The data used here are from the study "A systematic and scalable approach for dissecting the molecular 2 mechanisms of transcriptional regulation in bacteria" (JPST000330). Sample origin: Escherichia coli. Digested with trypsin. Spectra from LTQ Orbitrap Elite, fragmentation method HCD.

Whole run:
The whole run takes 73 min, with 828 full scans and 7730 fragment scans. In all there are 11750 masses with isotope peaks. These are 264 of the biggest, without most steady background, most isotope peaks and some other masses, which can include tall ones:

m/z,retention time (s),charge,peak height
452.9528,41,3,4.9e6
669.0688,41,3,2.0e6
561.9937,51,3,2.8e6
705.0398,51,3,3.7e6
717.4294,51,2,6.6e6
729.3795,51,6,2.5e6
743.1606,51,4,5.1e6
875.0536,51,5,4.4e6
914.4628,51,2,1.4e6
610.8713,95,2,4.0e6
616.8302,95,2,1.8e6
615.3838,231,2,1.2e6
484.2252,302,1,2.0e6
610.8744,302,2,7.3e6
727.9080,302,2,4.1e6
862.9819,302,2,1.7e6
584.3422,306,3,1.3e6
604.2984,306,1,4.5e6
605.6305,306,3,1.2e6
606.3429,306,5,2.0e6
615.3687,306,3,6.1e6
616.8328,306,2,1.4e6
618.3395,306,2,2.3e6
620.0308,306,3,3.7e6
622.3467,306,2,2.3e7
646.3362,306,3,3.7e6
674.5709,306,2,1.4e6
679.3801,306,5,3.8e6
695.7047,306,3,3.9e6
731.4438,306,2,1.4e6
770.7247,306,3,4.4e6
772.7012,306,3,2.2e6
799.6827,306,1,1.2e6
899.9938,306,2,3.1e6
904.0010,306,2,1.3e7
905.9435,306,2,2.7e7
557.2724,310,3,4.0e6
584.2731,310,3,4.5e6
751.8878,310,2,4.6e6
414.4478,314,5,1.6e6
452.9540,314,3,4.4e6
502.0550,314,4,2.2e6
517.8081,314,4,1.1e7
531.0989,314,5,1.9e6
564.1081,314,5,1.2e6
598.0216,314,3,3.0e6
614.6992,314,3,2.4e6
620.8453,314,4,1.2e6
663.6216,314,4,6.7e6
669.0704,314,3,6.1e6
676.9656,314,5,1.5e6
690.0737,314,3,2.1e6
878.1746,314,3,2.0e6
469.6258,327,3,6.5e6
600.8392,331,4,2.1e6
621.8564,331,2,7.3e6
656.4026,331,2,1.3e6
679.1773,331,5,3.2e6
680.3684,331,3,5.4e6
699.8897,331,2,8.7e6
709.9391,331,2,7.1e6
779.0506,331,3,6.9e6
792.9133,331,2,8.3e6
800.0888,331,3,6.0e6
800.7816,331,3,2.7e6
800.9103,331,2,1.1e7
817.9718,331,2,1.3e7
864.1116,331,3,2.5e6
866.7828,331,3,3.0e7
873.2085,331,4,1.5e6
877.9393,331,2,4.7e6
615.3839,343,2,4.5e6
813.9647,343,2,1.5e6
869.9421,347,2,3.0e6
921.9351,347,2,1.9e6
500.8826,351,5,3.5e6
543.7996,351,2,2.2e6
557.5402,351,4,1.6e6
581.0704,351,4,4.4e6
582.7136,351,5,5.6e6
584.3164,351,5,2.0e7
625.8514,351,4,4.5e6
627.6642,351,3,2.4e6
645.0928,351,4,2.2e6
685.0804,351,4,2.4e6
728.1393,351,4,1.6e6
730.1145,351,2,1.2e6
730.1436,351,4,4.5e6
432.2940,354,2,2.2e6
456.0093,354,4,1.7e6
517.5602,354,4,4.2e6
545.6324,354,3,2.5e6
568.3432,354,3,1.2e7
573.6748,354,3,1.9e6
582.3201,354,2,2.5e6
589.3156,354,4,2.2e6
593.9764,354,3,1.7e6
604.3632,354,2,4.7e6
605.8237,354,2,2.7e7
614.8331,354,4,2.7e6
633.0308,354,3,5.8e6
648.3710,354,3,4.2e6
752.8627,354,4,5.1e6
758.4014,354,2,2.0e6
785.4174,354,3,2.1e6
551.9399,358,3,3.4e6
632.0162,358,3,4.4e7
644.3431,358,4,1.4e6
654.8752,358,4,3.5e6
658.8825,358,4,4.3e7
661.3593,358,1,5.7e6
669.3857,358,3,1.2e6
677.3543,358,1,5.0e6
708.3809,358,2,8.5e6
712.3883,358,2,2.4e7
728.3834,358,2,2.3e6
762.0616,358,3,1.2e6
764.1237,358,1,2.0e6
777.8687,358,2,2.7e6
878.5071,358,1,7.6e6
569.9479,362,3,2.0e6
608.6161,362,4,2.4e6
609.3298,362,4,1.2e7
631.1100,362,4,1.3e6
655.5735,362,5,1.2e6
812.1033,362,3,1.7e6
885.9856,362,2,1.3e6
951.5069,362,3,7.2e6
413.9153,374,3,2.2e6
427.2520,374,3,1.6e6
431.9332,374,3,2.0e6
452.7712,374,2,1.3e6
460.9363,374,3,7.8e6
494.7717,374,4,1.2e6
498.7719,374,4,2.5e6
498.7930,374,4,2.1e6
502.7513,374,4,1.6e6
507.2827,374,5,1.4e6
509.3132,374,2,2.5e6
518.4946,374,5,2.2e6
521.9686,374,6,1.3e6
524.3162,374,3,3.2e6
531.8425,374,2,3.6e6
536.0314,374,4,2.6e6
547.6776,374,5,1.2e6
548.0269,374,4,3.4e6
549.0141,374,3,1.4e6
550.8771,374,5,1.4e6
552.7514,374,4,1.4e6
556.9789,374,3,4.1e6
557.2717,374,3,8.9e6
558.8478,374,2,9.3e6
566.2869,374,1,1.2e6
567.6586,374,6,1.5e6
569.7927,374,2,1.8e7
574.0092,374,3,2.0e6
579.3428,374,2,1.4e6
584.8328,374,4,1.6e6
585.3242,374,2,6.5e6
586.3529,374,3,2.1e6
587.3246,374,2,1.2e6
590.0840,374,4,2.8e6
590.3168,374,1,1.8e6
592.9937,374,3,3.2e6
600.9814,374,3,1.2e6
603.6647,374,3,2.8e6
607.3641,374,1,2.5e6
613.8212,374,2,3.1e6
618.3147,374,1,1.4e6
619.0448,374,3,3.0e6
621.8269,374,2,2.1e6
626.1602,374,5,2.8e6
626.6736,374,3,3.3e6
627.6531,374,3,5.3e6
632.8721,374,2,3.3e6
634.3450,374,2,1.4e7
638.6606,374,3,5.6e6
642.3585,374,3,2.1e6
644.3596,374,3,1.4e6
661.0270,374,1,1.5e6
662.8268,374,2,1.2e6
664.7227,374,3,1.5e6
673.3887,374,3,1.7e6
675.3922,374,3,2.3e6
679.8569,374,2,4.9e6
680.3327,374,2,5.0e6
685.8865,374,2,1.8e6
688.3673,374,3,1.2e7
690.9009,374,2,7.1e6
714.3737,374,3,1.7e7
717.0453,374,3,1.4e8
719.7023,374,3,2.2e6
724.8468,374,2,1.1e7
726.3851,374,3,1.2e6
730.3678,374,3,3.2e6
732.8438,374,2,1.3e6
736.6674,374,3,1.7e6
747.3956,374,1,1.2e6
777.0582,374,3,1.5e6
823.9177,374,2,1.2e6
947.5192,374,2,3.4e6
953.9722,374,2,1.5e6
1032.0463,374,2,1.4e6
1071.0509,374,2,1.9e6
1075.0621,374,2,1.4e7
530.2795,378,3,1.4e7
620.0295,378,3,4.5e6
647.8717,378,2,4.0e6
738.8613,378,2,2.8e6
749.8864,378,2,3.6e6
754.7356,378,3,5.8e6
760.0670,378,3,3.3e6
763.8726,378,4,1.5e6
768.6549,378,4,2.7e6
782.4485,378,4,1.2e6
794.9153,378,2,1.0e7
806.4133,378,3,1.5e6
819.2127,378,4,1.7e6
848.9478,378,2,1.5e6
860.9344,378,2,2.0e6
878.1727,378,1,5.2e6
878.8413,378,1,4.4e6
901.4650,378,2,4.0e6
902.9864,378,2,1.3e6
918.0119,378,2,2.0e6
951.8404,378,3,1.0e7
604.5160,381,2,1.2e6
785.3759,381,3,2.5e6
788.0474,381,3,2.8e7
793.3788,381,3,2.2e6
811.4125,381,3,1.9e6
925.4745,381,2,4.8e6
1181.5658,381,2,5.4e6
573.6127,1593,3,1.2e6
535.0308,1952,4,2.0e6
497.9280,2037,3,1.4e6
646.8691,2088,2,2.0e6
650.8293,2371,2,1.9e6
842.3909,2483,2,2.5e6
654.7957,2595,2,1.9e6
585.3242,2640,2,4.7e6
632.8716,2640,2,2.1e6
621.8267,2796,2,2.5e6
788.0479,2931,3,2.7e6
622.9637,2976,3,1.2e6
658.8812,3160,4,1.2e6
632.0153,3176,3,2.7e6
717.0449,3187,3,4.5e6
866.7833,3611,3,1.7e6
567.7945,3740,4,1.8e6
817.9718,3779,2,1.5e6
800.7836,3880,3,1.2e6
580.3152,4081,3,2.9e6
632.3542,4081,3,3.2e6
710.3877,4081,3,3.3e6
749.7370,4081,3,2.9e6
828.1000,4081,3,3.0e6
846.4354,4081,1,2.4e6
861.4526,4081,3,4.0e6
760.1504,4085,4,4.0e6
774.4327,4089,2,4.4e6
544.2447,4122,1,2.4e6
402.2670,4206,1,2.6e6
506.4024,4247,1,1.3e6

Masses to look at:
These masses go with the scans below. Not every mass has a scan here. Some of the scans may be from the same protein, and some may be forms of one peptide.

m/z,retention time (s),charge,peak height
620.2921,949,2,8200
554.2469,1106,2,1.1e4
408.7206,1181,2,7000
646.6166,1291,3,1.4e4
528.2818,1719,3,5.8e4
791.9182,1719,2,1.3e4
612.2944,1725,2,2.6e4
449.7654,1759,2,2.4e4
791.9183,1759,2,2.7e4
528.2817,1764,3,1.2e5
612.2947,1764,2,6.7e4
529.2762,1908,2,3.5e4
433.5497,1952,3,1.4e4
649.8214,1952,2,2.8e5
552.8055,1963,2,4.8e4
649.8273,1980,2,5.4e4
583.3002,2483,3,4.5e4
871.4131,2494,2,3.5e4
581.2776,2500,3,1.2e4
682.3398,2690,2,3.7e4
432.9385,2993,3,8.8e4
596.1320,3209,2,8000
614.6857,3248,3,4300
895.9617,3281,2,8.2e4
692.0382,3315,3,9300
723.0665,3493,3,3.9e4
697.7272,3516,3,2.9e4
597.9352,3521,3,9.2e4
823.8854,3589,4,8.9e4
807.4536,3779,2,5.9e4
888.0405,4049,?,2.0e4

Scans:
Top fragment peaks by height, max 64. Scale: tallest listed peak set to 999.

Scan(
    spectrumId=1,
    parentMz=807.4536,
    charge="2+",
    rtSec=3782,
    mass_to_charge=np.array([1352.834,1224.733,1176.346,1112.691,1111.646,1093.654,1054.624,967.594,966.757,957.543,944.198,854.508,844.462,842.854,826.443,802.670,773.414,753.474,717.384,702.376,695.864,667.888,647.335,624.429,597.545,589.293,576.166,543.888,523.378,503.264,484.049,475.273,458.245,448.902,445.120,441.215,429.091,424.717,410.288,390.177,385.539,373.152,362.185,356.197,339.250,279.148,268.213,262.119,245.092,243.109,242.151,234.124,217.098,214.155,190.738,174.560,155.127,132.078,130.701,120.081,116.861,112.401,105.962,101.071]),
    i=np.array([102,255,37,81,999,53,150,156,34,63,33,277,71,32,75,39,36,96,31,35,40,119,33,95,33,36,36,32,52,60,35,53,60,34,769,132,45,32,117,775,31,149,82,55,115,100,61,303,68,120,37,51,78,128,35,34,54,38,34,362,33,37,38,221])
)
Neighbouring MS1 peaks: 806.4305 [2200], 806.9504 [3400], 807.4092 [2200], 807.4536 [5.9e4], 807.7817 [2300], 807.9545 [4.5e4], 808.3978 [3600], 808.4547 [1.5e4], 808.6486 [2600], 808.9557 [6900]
Best hit: FNQIGSLTETLAAIK[+8.0142]
Certainty: confident
Other contenders: -
Source protein: Enolase (eno, P0A6Q1)
Labelled peaks: 101.071 [Q immonium] | 120.081 [F immonium] | 155.127 [y(1)] | 214.155 [internal QI-CO] | 234.124 [a(2)] | 242.151 [internal QI] | 243.109 [internal NQ] | 245.092 [b(2)-NH3] | 262.119 [b(2)] | 268.213 [y(2)] | 339.250 [y(3)] | 356.197 [internal NQI] | 362.185 [a(3)] | 373.152 [b(3)-NH3] | 390.177 [b(3)] | 410.288 [y(4)] | 503.264 [b(4)] | 523.378 [y(5)] | 624.429 [y(6)] | 667.888 [y(13)-H2O^2] | 753.474 [y(7)] | 854.508 [y(8)] | 967.594 [y(9)] | 1054.624 [y(10)] | 1093.654 [y(11)-H2O] | 1111.646 [y(11)] | 1224.733 [y(12)]

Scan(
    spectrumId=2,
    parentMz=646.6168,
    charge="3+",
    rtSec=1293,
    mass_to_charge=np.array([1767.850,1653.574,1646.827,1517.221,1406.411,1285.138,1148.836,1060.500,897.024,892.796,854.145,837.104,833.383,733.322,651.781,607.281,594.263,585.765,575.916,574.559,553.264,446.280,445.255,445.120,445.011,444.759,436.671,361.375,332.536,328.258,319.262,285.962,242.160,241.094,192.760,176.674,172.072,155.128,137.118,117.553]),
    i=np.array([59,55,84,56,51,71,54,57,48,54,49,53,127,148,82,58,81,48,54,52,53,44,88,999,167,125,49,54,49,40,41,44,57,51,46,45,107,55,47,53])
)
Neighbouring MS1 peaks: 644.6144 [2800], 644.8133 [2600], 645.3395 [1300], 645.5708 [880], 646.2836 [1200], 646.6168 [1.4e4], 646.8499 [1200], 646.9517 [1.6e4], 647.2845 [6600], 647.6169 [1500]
Best hit: GNTSLYDHNNNTSDYSK[+8.0142]
Certainty: fairly confident
Other contenders: -
Source protein: Protease 7 (ompT, P09169)
Labelled peaks: 137.118 [y(1)-H2O] | 155.128 [y(1)] | 172.072 [b(2)] | 242.160 [y(2)] | 594.263 [y(10)^2] | 607.281 [y(5)] | 651.781 [y(11)^2]

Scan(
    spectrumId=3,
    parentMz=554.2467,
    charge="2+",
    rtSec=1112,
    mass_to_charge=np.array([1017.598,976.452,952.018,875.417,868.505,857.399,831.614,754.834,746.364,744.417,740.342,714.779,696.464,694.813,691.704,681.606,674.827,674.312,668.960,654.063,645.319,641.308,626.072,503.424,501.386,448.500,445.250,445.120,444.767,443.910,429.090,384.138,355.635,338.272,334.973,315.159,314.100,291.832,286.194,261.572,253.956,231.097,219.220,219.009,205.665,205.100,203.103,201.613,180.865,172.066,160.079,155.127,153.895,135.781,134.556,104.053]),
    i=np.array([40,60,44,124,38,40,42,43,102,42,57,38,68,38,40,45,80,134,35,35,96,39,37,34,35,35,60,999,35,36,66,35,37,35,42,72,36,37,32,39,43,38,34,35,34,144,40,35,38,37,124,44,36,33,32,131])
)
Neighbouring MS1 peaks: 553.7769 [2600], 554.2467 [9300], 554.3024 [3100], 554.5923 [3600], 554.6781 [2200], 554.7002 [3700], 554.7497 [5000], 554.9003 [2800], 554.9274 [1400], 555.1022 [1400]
Best hit: MTETGGNFDK[+8.0142]
Certainty: tentative
Other contenders: -
Source protein: 3-hydroxydecanoyl-[acyl-carrier-protein] dehydratase (fabA, P0A6Q4), if the peptide is right
Labelled peaks: 104.053 [M immonium] | 155.127 [y(1)] | 205.100 [a(2)] | 645.319 [y(6)] | 746.364 [y(7)] | 857.399 [y(8)-H2O] | 976.452 [y(9)]

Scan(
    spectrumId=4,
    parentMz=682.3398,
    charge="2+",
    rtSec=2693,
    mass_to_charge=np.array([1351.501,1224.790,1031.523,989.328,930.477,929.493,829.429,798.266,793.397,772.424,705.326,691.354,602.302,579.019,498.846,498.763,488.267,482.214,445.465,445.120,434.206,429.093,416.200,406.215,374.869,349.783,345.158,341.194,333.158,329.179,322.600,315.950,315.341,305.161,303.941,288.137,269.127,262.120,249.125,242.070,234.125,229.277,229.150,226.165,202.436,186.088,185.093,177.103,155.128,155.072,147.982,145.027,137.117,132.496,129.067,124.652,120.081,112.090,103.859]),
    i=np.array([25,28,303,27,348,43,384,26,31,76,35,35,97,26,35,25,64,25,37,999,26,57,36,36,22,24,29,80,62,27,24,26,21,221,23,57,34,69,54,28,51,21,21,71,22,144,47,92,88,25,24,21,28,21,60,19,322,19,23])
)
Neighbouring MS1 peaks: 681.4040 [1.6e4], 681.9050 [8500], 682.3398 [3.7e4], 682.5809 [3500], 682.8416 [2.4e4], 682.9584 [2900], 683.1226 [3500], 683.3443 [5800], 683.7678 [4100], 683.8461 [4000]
Best hit: AGGFTTGGLNFDAK[+8.0142]
Certainty: confident
Other contenders: -
Source protein: Xylose isomerase (xylA, Q7A9X4)
Labelled peaks: 120.081 [F immonium] | 129.067 [b(2)] | 137.117 [y(1)-H2O] | 155.128 [y(1)] | 186.088 [b(3)] | 226.165 [y(2)] | 234.125 [internal NF-CO] | 249.125 [internal FT] | 262.120 [internal NF] | 305.161 [a(4)] | 333.158 [b(4)] | 341.194 [y(3)] | 406.215 [y(8)-H2O^2] | 416.200 [b(5)-H2O] | 434.206 [b(5)] | 488.267 [y(4)] | 602.302 [y(5)] | 829.429 [y(8)] | 930.477 [y(9)] | 1031.523 [y(10)]

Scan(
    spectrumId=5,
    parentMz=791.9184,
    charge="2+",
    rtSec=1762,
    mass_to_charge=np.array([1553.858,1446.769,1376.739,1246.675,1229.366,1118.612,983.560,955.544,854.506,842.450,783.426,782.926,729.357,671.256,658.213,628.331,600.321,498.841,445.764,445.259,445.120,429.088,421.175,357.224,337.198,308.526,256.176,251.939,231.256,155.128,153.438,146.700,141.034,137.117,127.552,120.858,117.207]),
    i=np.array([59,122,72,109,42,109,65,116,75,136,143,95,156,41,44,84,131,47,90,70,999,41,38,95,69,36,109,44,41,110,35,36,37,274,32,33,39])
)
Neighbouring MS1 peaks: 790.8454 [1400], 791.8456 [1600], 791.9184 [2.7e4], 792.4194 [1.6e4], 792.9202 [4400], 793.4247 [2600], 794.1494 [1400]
Best hit: K[+8.0142]AEQYLLENETTK[+8.0142]
Certainty: confident
Other contenders: -
Source protein: Aspartate aminotransferase (aspC, P00509)
Labelled peaks: 137.117 [y(1)-H2O] | 155.128 [y(1)] | 256.176 [y(2)] | 337.198 [b(3)] | 357.224 [y(3)] | 729.357 [y(6)] | 782.926 [parent-H2O^2] | 783.426 [parent-H2O^2 13C]

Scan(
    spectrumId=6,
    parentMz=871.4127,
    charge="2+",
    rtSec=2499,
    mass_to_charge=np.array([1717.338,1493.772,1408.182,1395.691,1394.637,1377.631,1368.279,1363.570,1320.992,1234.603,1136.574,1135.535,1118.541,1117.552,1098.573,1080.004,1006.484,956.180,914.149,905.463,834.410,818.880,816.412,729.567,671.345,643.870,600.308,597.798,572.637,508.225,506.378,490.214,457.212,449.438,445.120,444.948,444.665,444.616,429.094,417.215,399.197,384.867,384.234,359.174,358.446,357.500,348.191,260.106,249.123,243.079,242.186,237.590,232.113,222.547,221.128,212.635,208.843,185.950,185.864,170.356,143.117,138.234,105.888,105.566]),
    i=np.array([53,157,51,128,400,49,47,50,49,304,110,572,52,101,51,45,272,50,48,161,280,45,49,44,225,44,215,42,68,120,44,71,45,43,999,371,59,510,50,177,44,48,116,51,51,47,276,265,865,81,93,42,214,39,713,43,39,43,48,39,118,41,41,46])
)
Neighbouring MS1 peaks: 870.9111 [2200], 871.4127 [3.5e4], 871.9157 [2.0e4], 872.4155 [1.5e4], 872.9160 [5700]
Best hit: TFVC[+57.0215]VETAYASETQK[+8.0142]
Certainty: confident
Other contenders: -
Source protein: Putative glucose-6-phosphate 1-epimerase (yeaD, P39173)
Labelled peaks: 221.128 [a(2)] | 232.113 [internal VC[+57.0215]-CO] | 249.123 [b(2)] | 260.106 [internal VC[+57.0215]] | 348.191 [b(3)] | 359.174 [internal VC[+57.0215]V] | 384.234 [y(3)] | 490.214 [b(4)-H2O] | 508.225 [b(4)] | 600.308 [y(5)] | 671.345 [y(6)] | 834.410 [y(7)] | 1006.484 [y(9)] | 1135.535 [y(10)] | 1234.603 [y(11)] | 1394.637 [y(12)]

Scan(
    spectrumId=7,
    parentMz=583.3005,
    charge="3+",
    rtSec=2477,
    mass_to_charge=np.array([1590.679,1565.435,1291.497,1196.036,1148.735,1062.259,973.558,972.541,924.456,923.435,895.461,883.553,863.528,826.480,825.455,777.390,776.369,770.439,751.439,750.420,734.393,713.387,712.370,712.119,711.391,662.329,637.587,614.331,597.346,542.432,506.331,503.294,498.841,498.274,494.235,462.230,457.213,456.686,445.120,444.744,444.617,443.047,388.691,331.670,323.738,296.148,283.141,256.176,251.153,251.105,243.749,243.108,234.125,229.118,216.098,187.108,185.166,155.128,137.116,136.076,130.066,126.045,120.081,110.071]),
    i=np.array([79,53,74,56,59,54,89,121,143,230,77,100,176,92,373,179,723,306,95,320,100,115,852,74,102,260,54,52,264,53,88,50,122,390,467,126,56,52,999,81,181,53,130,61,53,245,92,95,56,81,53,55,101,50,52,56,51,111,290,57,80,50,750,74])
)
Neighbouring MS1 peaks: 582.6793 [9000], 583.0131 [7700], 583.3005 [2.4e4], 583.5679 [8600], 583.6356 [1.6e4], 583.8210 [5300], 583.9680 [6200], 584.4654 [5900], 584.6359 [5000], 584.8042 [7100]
Best hit: LHGGEPANFLDVGGGATK[+8.0142]
Certainty: confident
Other contenders: -
Source protein: Succinate--CoA ligase [ADP-forming] subunit beta (sucC, P0A838)
Labelled peaks: 110.071 [H immonium] | 120.081 [F immonium] | 137.116 [y(1)-H2O] | 155.128 [y(1)] | 229.118 [internal LD] | 243.108 [internal GGGA] | 251.153 [b(2)] | 256.176 [y(2)] | 283.141 [internal PAN] | 296.148 [b(6)^2] | 331.670 [b(7)^2] | 388.691 [b(8)^2] | 462.230 [b(9)^2] | 494.235 [b(5)] | 498.274 [y(6)] | 597.346 [y(7)] | 662.329 [b(7)] | 712.370 [y(8)] | 776.369 [b(8)] | 825.455 [y(9)] | 923.435 [b(9)] | 972.541 [y(10)]

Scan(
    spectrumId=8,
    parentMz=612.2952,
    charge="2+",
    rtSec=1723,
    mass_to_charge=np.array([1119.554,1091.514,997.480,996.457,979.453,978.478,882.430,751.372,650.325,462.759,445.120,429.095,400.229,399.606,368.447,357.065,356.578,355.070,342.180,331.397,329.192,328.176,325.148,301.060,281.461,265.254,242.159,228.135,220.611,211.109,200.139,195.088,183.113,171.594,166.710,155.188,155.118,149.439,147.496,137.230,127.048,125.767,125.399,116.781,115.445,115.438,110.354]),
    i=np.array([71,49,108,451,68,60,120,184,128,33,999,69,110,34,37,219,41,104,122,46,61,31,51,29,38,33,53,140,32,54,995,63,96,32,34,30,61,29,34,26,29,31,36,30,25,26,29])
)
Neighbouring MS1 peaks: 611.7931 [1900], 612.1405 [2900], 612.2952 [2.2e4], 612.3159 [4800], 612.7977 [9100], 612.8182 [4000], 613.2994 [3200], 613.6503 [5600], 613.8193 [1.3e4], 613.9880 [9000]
Best hit: NINMTSYASSK[+8.0142]
Certainty: confident
Other contenders: -
Source protein: 7alpha-hydroxysteroid dehydrogenase (hdhA, P0AET9)
Labelled peaks: 200.139 [a(2)] | 211.109 [b(2)-NH3] | 228.135 [b(2)] | 242.159 [y(2)] | 325.148 [b(3)-NH3] | 329.192 [y(3)] | 342.180 [b(3)] | 400.229 [y(4)] | 650.325 [y(6)] | 751.372 [y(7)] | 996.457 [y(9)]

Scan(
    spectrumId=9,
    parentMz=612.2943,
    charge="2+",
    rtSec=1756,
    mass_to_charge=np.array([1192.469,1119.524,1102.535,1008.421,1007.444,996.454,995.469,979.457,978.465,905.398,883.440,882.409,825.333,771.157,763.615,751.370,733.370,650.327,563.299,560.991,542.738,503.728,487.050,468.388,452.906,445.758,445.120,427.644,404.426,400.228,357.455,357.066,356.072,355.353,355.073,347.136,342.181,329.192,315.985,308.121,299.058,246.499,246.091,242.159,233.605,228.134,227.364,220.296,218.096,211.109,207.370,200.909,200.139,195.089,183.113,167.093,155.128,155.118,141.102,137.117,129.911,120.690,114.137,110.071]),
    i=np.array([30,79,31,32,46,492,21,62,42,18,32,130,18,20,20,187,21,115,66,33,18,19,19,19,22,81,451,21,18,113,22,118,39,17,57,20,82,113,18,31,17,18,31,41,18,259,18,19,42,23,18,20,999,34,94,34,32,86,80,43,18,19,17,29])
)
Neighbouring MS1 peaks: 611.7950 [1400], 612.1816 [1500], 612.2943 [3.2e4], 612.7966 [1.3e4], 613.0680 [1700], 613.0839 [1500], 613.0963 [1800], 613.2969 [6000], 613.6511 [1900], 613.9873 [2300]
Same precursor as scan 8. Recurring here: that scan's b(2), b(3), y(2), y(3), y(4), y(6), y(7) and y(9).
Best hit: NINMTSYASSK[+8.0142]
Certainty: confident
Other contenders: -
Source protein: 7alpha-hydroxysteroid dehydrogenase (hdhA, P0AET9)
Labelled peaks: 137.117 [y(1)-H2O] | 155.128 [y(1)] | 200.139 [a(2)] | 211.109 [b(2)-NH3] | 218.096 [internal NM-CO] | 228.134 [b(2)] | 242.159 [y(2)] | 246.091 [internal NM] | 329.192 [y(3)] | 342.181 [b(3)] | 400.228 [y(4)] | 563.299 [y(5)] | 650.327 [y(6)] | 733.370 [y(7)-H2O] | 751.370 [y(7)] | 882.409 [y(8)] | 996.454 [y(9)]

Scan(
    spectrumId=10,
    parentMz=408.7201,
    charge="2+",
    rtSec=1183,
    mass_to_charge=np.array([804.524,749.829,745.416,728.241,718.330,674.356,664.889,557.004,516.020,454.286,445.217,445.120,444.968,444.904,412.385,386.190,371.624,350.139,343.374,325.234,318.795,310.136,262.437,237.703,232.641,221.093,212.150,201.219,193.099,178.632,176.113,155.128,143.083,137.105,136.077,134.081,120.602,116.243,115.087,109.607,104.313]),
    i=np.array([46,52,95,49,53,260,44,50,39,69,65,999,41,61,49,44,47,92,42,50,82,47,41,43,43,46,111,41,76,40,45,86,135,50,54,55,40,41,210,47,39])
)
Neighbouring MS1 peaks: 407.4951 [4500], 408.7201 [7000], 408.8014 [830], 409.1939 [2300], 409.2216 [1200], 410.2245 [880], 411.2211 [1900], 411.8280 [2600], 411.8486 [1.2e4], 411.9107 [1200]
Best hit: AAGYELGK[+8.0142]
Certainty: tentative
Other contenders: -
Source protein: Enolase (eno, P0A6Q1), if the peptide is right
Labelled peaks: 115.087 [a(2)] | 136.077 [Y immonium] | 143.083 [b(2)] | 155.128 [y(1)] | 212.150 [y(2)] | 325.234 [y(3)] | 350.139 [internal GYE]

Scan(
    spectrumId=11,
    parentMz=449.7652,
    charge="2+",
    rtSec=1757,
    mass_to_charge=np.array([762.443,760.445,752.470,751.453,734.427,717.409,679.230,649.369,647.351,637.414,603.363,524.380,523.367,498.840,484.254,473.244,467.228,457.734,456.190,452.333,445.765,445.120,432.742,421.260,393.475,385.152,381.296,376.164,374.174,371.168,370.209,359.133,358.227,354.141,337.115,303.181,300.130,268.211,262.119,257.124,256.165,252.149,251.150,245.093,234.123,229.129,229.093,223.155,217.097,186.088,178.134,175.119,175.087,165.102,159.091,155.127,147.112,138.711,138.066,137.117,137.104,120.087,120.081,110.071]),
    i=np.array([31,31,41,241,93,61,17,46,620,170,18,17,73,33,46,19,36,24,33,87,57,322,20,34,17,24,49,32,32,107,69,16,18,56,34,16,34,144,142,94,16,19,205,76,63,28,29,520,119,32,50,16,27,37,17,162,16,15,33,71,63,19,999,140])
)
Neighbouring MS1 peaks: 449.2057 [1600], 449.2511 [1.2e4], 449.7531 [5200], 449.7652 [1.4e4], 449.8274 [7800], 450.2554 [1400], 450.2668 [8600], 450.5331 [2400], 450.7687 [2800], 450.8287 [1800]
Best hit: FNNAAIIK[+8.0142]
Certainty: confident
Other contenders: -
Source protein: Protease 7 (ompT, P09169)
Labelled peaks: 120.081 [F immonium] | 137.117 [y(1)-H2O] | 155.127 [y(1)] | 186.088 [internal NA] | 229.093 [internal NN] | 234.123 [a(2)] | 245.093 [b(2)-NH3] | 256.165 [internal AAI] | 257.124 [internal NAA] | 262.119 [b(2)] | 268.211 [y(2)] | 300.130 [internal NNA] | 359.133 [b(3)-NH3] | 370.209 [internal NAAI] | 371.168 [internal NNAA] | 376.164 [b(3)] | 381.296 [y(3)] | 452.333 [y(4)] | 523.367 [y(5)] | 637.414 [y(6)] | 734.427 [y(7)-NH3] | 751.453 [y(7)]

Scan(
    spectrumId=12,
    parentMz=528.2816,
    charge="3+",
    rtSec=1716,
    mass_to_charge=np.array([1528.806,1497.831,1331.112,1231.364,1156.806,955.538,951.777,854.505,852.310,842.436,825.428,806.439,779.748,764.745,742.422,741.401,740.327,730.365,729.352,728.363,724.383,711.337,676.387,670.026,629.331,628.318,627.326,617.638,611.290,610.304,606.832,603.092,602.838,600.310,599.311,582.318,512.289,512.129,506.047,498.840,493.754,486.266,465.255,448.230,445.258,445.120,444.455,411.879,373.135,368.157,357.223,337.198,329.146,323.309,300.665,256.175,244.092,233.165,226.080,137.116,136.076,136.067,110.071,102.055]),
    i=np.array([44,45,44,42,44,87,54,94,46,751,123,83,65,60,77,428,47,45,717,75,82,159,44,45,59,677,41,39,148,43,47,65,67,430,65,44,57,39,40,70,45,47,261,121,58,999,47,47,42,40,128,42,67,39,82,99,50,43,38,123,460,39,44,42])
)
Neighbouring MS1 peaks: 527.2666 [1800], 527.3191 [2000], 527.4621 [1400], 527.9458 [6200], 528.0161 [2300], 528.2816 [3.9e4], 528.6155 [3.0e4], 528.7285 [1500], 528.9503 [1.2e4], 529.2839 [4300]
Same neutral mass as scan 5, at another charge. Recurring here: that scan's b(3), y(2), y(3) and y(6).
Best hit: K[+8.0142]AEQYLLENETTK[+8.0142]
Certainty: confident
Other contenders: -
Source protein: Aspartate aminotransferase (aspC, P00509)
Labelled peaks: 102.055 [E immonium] | 136.076 [Y immonium] | 137.116 [y(1)-H2O] | 226.080 [internal EN-H2O] | 244.092 [internal EN] | 256.175 [y(2)] | 329.146 [internal AEQ] | 337.198 [b(3)] | 357.223 [y(3)] | 373.135 [internal ENE] | 448.230 [b(4)-NH3] | 465.255 [b(4)] | 486.266 [y(4)] | 600.310 [y(5)] | 610.304 [b(5)-H2O] | 611.290 [b(5)-NH3] | 628.318 [b(5)] | 711.337 [y(6)-H2O] | 724.383 [b(6)-NH3] | 729.352 [y(6)] | 741.401 [b(6)] | 842.436 [y(7)]

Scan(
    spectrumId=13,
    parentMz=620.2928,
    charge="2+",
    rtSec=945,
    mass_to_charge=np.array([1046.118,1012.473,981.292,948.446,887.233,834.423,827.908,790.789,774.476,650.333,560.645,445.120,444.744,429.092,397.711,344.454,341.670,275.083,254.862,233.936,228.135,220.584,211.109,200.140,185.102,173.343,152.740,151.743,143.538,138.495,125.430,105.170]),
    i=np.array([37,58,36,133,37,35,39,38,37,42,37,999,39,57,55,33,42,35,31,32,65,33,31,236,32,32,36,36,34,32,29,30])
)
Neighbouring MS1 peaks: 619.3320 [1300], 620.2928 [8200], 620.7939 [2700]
Best hit: NINM[+15.9949]TSYASSK[+8.0142]
Certainty: tentative
Other contenders: -
Source protein: 7alpha-hydroxysteroid dehydrogenase (hdhA, P0AET9), if the peptide is right
Labelled peaks: 200.140 [a(2)] | 211.109 [b(2)-NH3] | 228.135 [b(2)] | 650.333 [y(6)] | 948.446 [y(9)-CH4SO]

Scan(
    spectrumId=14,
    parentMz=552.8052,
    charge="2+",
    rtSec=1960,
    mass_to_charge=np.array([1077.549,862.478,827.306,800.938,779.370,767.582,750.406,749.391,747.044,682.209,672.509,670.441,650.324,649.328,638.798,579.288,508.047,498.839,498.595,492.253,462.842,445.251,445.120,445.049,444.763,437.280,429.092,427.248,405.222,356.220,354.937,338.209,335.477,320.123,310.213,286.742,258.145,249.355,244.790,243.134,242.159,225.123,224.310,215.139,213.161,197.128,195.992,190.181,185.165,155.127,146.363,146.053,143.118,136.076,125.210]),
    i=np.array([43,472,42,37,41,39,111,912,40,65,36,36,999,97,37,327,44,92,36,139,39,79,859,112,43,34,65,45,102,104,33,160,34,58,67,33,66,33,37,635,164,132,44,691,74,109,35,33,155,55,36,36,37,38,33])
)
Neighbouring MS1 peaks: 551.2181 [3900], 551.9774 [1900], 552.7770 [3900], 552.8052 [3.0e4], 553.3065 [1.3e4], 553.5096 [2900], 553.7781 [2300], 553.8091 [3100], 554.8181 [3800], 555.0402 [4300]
Best hit: ELIVASSYSK[+8.0142]
Certainty: confident
Other contenders: -
Source protein: Aspartate aminotransferase (aspC, P00509)
Labelled peaks: 136.076 [Y immonium] | 155.127 [y(1)] | 185.165 [internal IV-CO] | 213.161 [internal IV] | 215.139 [a(2)] | 225.123 [b(2)-H2O] | 242.159 [y(2)] | 243.134 [b(2)] | 258.145 [internal VAS] | 338.209 [b(3)-H2O] | 356.220 [b(3)] | 405.222 [y(3)] | 437.280 [b(4)-H2O] | 492.253 [y(4)] | 579.288 [y(5)] | 650.324 [y(6)] | 749.391 [y(7)] | 862.478 [y(8)]

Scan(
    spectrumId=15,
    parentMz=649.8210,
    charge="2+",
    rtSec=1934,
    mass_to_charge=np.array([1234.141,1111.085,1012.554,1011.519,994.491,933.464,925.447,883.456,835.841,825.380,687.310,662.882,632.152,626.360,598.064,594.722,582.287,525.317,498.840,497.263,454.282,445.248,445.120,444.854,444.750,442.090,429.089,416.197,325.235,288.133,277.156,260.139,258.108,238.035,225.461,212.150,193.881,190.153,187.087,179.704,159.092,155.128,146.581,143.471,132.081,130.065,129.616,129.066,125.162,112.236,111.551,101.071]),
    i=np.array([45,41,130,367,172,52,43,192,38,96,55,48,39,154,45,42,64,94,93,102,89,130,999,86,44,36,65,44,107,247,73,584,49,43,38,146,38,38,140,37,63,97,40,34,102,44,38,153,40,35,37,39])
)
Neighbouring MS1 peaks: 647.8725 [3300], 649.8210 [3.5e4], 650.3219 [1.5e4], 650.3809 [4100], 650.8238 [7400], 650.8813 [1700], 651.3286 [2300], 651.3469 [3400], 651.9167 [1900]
Best hit: TWQEQTAELGK[+8.0142]
Certainty: fairly confident
Other contenders: -
Source protein: Galactose-1-phosphate uridylyltransferase (galT, P09148)
Labelled peaks: 101.071 [Q immonium] | 155.128 [y(1)] | 159.092 [W immonium] | 212.150 [y(2)] | 258.108 [internal QE] | 260.139 [a(2)] | 288.133 [b(2)] | 325.235 [y(3)] | 416.197 [b(3)] | 454.282 [y(4)] | 497.263 [y(9)-H2O^2] | 525.317 [y(5)] | 626.360 [y(6)] | 883.456 [y(8)] | 994.491 [y(9)-NH3] | 1011.519 [y(9)]

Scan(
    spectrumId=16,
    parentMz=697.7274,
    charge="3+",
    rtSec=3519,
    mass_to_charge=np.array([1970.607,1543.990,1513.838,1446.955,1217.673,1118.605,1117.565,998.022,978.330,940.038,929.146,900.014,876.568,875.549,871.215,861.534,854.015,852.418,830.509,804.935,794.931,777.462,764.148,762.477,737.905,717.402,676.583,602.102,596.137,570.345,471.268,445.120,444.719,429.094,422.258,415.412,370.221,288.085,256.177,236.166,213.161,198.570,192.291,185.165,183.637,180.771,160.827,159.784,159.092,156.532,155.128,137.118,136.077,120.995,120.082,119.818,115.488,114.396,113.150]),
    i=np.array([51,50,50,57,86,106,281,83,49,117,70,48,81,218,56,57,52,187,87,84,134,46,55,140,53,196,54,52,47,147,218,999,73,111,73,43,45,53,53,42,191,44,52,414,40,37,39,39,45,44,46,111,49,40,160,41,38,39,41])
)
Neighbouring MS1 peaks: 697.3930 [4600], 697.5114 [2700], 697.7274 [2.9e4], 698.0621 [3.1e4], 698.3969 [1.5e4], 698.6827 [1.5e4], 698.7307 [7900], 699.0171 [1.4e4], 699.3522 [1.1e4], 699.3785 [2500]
Best hit: VLGDK[+8.0142]IQLVGDDLFVTNTK[+8.0142]
Certainty: confident
Other contenders: -
Source protein: Enolase (eno, P0A6Q1)
Labelled peaks: 120.082 [F immonium] | 137.118 [y(1)-H2O] | 155.128 [y(1)] | 185.165 [a(2)] | 213.161 [b(2)] | 256.177 [y(2)] | 288.085 [internal GDD] | 370.221 [y(3)] | 471.268 [y(4)] | 570.345 [y(5)] | 717.402 [y(6)] | 875.549 [b(8)] | 1117.565 [y(10)]

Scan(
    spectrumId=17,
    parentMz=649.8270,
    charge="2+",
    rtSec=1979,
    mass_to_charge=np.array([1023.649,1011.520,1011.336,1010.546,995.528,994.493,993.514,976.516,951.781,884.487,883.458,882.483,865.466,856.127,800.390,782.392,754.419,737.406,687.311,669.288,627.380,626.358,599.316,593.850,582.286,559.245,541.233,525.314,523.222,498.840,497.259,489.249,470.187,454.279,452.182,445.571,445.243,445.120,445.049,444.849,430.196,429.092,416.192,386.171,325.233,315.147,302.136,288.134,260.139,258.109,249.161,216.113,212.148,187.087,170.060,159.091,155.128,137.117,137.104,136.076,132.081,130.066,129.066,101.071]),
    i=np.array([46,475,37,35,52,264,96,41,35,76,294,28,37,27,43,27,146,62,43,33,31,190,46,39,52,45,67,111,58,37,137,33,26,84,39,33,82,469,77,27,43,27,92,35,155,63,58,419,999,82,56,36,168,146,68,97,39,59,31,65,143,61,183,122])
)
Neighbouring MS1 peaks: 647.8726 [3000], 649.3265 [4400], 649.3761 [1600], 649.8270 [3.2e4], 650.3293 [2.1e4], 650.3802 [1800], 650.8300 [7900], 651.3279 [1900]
Same precursor as scan 15. Shared peaks include scan 15's y(1), y(2), y(3), y(4), y(5), y(6), y(8) and y(9).
Best hit: TWQEQTAELGK[+8.0142]
Certainty: confident
Other contenders: -
Source protein: Galactose-1-phosphate uridylyltransferase (galT, P09148)
Labelled peaks: 101.071 [Q immonium] | 137.117 [y(1)-H2O] | 155.128 [y(1)] | 159.091 [W immonium] | 212.148 [y(2)] | 258.109 [internal QE] | 260.139 [a(2)] | 288.134 [b(2)] | 302.136 [internal TAE] | 315.147 [internal WQ] | 325.233 [y(3)] | 416.192 [b(3)] | 430.196 [internal EQTA] | 454.279 [y(4)] | 497.259 [y(9)-H2O^2] | 525.314 [y(5)] | 626.358 [y(6)] | 754.419 [y(7)] | 865.466 [y(8)-H2O] | 883.458 [y(8)] | 993.514 [y(9)-H2O] | 994.493 [y(9)-NH3] | 1011.520 [y(9)]

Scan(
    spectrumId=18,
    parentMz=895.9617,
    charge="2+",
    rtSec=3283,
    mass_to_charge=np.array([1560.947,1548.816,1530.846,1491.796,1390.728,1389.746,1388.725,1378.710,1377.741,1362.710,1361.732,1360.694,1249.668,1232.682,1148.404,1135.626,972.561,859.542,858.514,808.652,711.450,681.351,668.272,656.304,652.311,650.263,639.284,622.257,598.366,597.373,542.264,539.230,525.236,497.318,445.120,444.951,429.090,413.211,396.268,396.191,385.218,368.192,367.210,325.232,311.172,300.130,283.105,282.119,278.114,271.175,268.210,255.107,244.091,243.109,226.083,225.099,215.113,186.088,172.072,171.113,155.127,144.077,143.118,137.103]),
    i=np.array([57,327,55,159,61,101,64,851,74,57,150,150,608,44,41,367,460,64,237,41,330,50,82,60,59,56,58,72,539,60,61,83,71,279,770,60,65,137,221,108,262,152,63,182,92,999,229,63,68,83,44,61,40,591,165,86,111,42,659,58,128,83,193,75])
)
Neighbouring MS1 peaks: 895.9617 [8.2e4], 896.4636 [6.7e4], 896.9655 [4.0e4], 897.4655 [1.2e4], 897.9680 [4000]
Best hit: NGAGIENYNFITTAGLK[+8.0142]
Certainty: confident
Other contenders: -
Source protein: Protease 7 (ompT, P09169) (or a close relative)
Labelled peaks: 143.118 [internal GI-CO] | 144.077 [a(2)] | 155.127 [y(1)] | 171.113 [internal GI] | 172.072 [b(2)] | 186.088 [internal GAG] | 215.113 [a(3)] | 225.099 [b(3)-H2O] | 226.083 [b(3)-NH3] | 243.109 [b(3)] | 244.091 [internal EN] | 268.210 [y(2)] | 278.114 [internal NY] | 282.119 [b(4)-H2O] | 283.105 [b(4)-NH3] | 300.130 [b(4)] | 325.232 [y(3)] | 385.218 [a(5)] | 396.191 [b(5)-NH3] | 396.268 [y(4)] | 413.211 [b(5)] | 497.318 [y(5)] | 598.366 [y(6)] | 656.304 [b(7)] | 681.351 [y(12)-NH3^2] | 711.450 [y(7)] | 858.514 [y(8)] | 972.561 [y(9)] | 1135.626 [y(10)] | 1249.668 [y(11)] | 1360.694 [y(12)-H2O] | 1378.710 [y(12)] | 1491.796 [y(13)] | 1548.816 [y(14)]

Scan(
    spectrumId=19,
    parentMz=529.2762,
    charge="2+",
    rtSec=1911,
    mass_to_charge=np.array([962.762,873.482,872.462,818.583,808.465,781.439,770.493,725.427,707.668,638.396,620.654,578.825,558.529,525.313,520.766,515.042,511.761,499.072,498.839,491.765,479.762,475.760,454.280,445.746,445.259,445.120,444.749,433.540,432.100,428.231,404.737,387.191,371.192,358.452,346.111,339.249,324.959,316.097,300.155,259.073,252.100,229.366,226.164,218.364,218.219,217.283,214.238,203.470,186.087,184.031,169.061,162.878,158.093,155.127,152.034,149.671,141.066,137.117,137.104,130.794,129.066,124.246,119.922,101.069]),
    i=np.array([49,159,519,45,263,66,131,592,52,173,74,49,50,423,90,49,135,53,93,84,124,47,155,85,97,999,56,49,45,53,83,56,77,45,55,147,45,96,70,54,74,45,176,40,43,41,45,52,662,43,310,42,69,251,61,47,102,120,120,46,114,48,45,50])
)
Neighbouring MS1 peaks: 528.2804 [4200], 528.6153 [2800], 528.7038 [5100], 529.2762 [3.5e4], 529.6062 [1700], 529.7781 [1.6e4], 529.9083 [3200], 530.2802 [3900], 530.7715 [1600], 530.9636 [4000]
Best hit: GQM[+15.9949]SLADLAK[+8.0142]
Certainty: confident
Other contenders: -
Source protein: Xylose isomerase (xylA, Q7A9X4)
Labelled peaks: 101.069 [Q immonium] | 137.117 [y(1)-H2O] | 155.127 [y(1)] | 158.093 [a(2)] | 169.061 [b(2)-NH3] | 186.087 [b(2)] | 226.164 [y(2)] | 300.155 [internal LAD] | 316.097 [b(3)-NH3] | 339.249 [y(3)] | 371.192 [internal ADLA] | 520.766 [parent-NH3^2] | 525.313 [y(5)] | 638.396 [y(6)] | 725.427 [y(7)] | 808.465 [y(8)-CH4SO] | 872.462 [y(8)]

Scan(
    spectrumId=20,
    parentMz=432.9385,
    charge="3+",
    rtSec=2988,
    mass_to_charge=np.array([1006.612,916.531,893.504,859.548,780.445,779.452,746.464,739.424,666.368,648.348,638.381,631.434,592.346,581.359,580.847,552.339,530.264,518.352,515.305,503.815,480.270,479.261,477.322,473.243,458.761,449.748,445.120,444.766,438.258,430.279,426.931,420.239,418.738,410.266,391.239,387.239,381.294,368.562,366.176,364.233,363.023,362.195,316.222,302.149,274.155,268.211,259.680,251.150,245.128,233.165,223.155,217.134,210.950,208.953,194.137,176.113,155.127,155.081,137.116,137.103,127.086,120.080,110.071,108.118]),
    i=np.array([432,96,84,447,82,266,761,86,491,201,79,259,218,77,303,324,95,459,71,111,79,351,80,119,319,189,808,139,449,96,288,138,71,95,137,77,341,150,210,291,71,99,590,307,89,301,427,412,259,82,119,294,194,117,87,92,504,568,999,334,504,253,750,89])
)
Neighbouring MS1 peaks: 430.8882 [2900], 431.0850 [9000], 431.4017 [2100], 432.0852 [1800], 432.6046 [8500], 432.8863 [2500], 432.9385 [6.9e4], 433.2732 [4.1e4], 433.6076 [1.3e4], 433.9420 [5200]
Best hit: K[+8.0142]GPFIDLHLLK[+8.0142]
Certainty: confident
Other contenders: -
Source protein: Small ribosomal subunit protein uS19 (rpsS, P0A7U5)
Labelled peaks: 110.071 [H immonium] | 120.080 [F immonium] | 127.086 [internal GP-CO] | 137.116 [y(1)-H2O] | 155.081 [internal GP] | 155.127 [y(1)] | 194.137 [b(2)] | 217.134 [internal PF-CO] | 223.155 [internal LH-CO] | 245.128 [internal PF] | 251.150 [internal LH] | 259.680 [y(4)^2] | 268.211 [y(2)] | 302.149 [internal GPF] | 316.222 [y(5)^2] | 364.233 [internal LHL] | 366.176 [internal DLH] | 368.562 [y(9)^3] | 381.294 [y(3)] | 410.266 [a(4)] | 426.931 [parent-H2O^3] | 430.279 [y(7)^2] | 438.258 [b(4)] | 458.761 [b(8)^2] | 479.261 [internal IDLH] | 503.815 [y(8)^2] | 515.305 [b(9)^2] | 518.352 [y(4)] | 552.339 [y(9)^2] | 580.847 [y(10)^2] | 631.434 [y(5)] | 666.368 [b(6)] | 746.464 [y(6)] | 779.452 [b(7)] | 859.548 [y(7)] | 1006.612 [y(8)]

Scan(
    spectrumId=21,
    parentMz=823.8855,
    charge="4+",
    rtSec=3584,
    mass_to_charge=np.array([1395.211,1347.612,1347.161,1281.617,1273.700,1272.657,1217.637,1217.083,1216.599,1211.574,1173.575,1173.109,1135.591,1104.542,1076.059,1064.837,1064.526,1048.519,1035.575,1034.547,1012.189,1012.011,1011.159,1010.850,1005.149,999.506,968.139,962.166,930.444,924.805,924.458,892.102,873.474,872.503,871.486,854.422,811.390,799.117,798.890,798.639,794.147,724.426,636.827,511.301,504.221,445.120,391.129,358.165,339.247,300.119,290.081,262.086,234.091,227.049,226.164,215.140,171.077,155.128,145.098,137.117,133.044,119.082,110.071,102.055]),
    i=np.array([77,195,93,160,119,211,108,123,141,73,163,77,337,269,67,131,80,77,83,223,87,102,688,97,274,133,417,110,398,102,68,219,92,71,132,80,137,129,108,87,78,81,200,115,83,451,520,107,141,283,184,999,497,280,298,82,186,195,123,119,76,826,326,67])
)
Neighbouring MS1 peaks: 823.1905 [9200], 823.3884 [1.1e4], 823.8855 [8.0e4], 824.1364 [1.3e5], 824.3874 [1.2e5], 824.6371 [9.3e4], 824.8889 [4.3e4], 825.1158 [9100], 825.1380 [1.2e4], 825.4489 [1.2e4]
Best hit: TC[+57.0215]EIDLESHGEFETTSALHTYFNVGDIAK[+8.0142]
Certainty: confident
Other contenders: -
Source protein: Putative glucose-6-phosphate 1-epimerase (yeaD, P39173)
Labelled peaks: 102.055 [E immonium] | 110.071 [H immonium] | 133.044 [C(cam) immonium] | 137.117 [y(1)-H2O] | 155.128 [y(1)] | 226.164 [y(2)] | 234.091 [a(2)] | 262.086 [b(2)] | 290.081 [internal C[+57.0215]E] | 339.247 [y(3)] | 358.165 [internal EID] | 391.129 [b(3)] | 504.221 [b(4)] | 511.301 [y(5)] | 636.827 [y(11)^2] | 811.390 [y(22)^3] | 854.422 [y(23)^3] | 871.486 [y(8)] | 892.102 [y(24)^3] | 930.444 [y(25)^3] | 968.139 [y(26)^3] | 1011.159 [y(27)^3] | 1034.547 [y(9)] | 1104.542 [y(20)^2] | 1135.591 [y(10)] | 1216.599 [y(22)^2] | 1272.657 [y(11)]

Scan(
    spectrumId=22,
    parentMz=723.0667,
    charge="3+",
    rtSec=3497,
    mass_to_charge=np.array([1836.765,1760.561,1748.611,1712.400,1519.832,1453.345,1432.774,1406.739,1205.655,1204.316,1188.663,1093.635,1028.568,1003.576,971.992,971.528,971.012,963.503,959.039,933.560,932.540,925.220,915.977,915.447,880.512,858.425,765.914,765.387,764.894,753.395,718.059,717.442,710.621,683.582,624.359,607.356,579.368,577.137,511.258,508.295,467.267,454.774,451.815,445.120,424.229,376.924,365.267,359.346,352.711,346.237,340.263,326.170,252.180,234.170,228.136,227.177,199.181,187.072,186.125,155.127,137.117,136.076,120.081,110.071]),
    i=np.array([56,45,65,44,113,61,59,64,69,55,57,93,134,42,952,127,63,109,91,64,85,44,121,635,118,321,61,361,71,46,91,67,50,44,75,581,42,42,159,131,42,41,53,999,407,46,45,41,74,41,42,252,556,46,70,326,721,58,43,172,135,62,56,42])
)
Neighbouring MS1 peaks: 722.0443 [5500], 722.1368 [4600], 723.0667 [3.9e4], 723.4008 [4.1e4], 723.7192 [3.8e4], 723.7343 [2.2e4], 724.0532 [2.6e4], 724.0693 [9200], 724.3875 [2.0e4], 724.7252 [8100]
Best hit: HTGLVVPLDAANVDTDAIIPK[+8.0142]
Certainty: fairly confident
Other contenders: -
Source protein: 3-isopropylmalate dehydratase small subunit (leuD, Q8XA01)
Labelled peaks: 110.071 [H immonium] | 137.117 [y(1)-H2O] | 155.127 [y(1)] | 234.170 [y(2)-H2O] | 252.180 [y(2)] | 352.711 [b(7)^2] | 365.267 [y(3)] | 508.295 [b(5)] | 579.368 [a(6)] | 607.356 [b(6)] | 932.540 [b(9)] | 1003.576 [b(10)] | 1188.663 [b(12)]

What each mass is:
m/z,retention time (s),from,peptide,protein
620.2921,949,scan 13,NINM[+15.9949]TSYASSK[+8.0142] (only a guess),"hdhA, if the peptide is right"
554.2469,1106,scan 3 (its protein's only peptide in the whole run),MTETGGNFDK[+8.0142] (uncertain),"fabA, if the peptide is right (rests on one peptide)"
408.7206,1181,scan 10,AAGYELGK[+8.0142] (uncertain),"eno, if the peptide is right"
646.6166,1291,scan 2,GNTSLYDHNNNTSDYSK[+8.0142],ompT
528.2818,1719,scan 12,K[+8.0142]AEQYLLENETTK[+8.0142],aspC
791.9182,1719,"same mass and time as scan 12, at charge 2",K[+8.0142]AEQYLLENETTK[+8.0142],aspC
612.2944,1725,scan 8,NINMTSYASSK[+8.0142],hdhA
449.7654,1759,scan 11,FNNAAIIK[+8.0142],ompT
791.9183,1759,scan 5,K[+8.0142]AEQYLLENETTK[+8.0142],aspC
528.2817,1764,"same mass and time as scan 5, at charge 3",K[+8.0142]AEQYLLENETTK[+8.0142],aspC
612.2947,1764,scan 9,NINMTSYASSK[+8.0142],hdhA
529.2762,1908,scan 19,GQM[+15.9949]SLADLAK[+8.0142],xylA
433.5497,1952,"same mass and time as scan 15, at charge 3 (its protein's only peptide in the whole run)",TWQEQTAELGK[+8.0142],galT (rests on one peptide)
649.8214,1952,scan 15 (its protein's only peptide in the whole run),TWQEQTAELGK[+8.0142],galT (rests on one peptide)
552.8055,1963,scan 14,ELIVASSYSK[+8.0142],aspC
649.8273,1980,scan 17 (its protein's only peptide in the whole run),TWQEQTAELGK[+8.0142],galT (rests on one peptide)
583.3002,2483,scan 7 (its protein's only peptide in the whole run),LHGGEPANFLDVGGGATK[+8.0142],sucC (rests on one peptide)
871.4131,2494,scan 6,TFVC[+57.0215]VETAYASETQK[+8.0142],yeaD
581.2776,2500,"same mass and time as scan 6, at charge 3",TFVC[+57.0215]VETAYASETQK[+8.0142],yeaD
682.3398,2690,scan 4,AGGFTTGGLNFDAK[+8.0142],xylA
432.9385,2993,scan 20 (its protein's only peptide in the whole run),K[+8.0142]GPFIDLHLLK[+8.0142],rpsS (rests on one peptide)
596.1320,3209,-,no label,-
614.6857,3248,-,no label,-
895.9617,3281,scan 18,NGAGIENYNFITTAGLK[+8.0142],ompT (or a close relative)
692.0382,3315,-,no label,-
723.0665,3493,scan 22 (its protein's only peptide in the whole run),HTGLVVPLDAANVDTDAIIPK[+8.0142],leuD (rests on one peptide)
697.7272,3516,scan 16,VLGDK[+8.0142]IQLVGDDLFVTNTK[+8.0142],eno
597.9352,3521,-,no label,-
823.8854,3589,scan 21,TC[+57.0215]EIDLESHGEFETTSALHTYFNVGDIAK[+8.0142],yeaD
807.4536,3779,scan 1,FNQIGSLTETLAAIK[+8.0142],eno
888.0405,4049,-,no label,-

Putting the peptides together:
- Scans 1 and 16: 2 peptides of Enolase (eno, P0A6Q1). These scans cover residues 307-325 and 343-357 of its 432 residues. Scan 10 may belong here too.
- Scans 2, 11 and 18: 3 peptides of Protease 7 (ompT, P09169). These scans cover residues 66-73 and 281-314 of its 317 residues. 1 of the peptides could also come from a close relative.
- Scans 4 and 19: 2 peptides of Xylose isomerase (xylA, Q7A9X4). These scans cover residues 328-341 and 401-410 of its 440 residues.
- Scans 5, 12 and 14: 2 peptides of Aspartate aminotransferase (aspC, P00509). These scans cover residues 51-63 and 237-246 of its 396 residues.
- Scans 6 and 21: 2 peptides of Putative glucose-6-phosphate 1-epimerase (yeaD, P39173). These scans cover residues 146-174 and 262-276 of its 294 residues.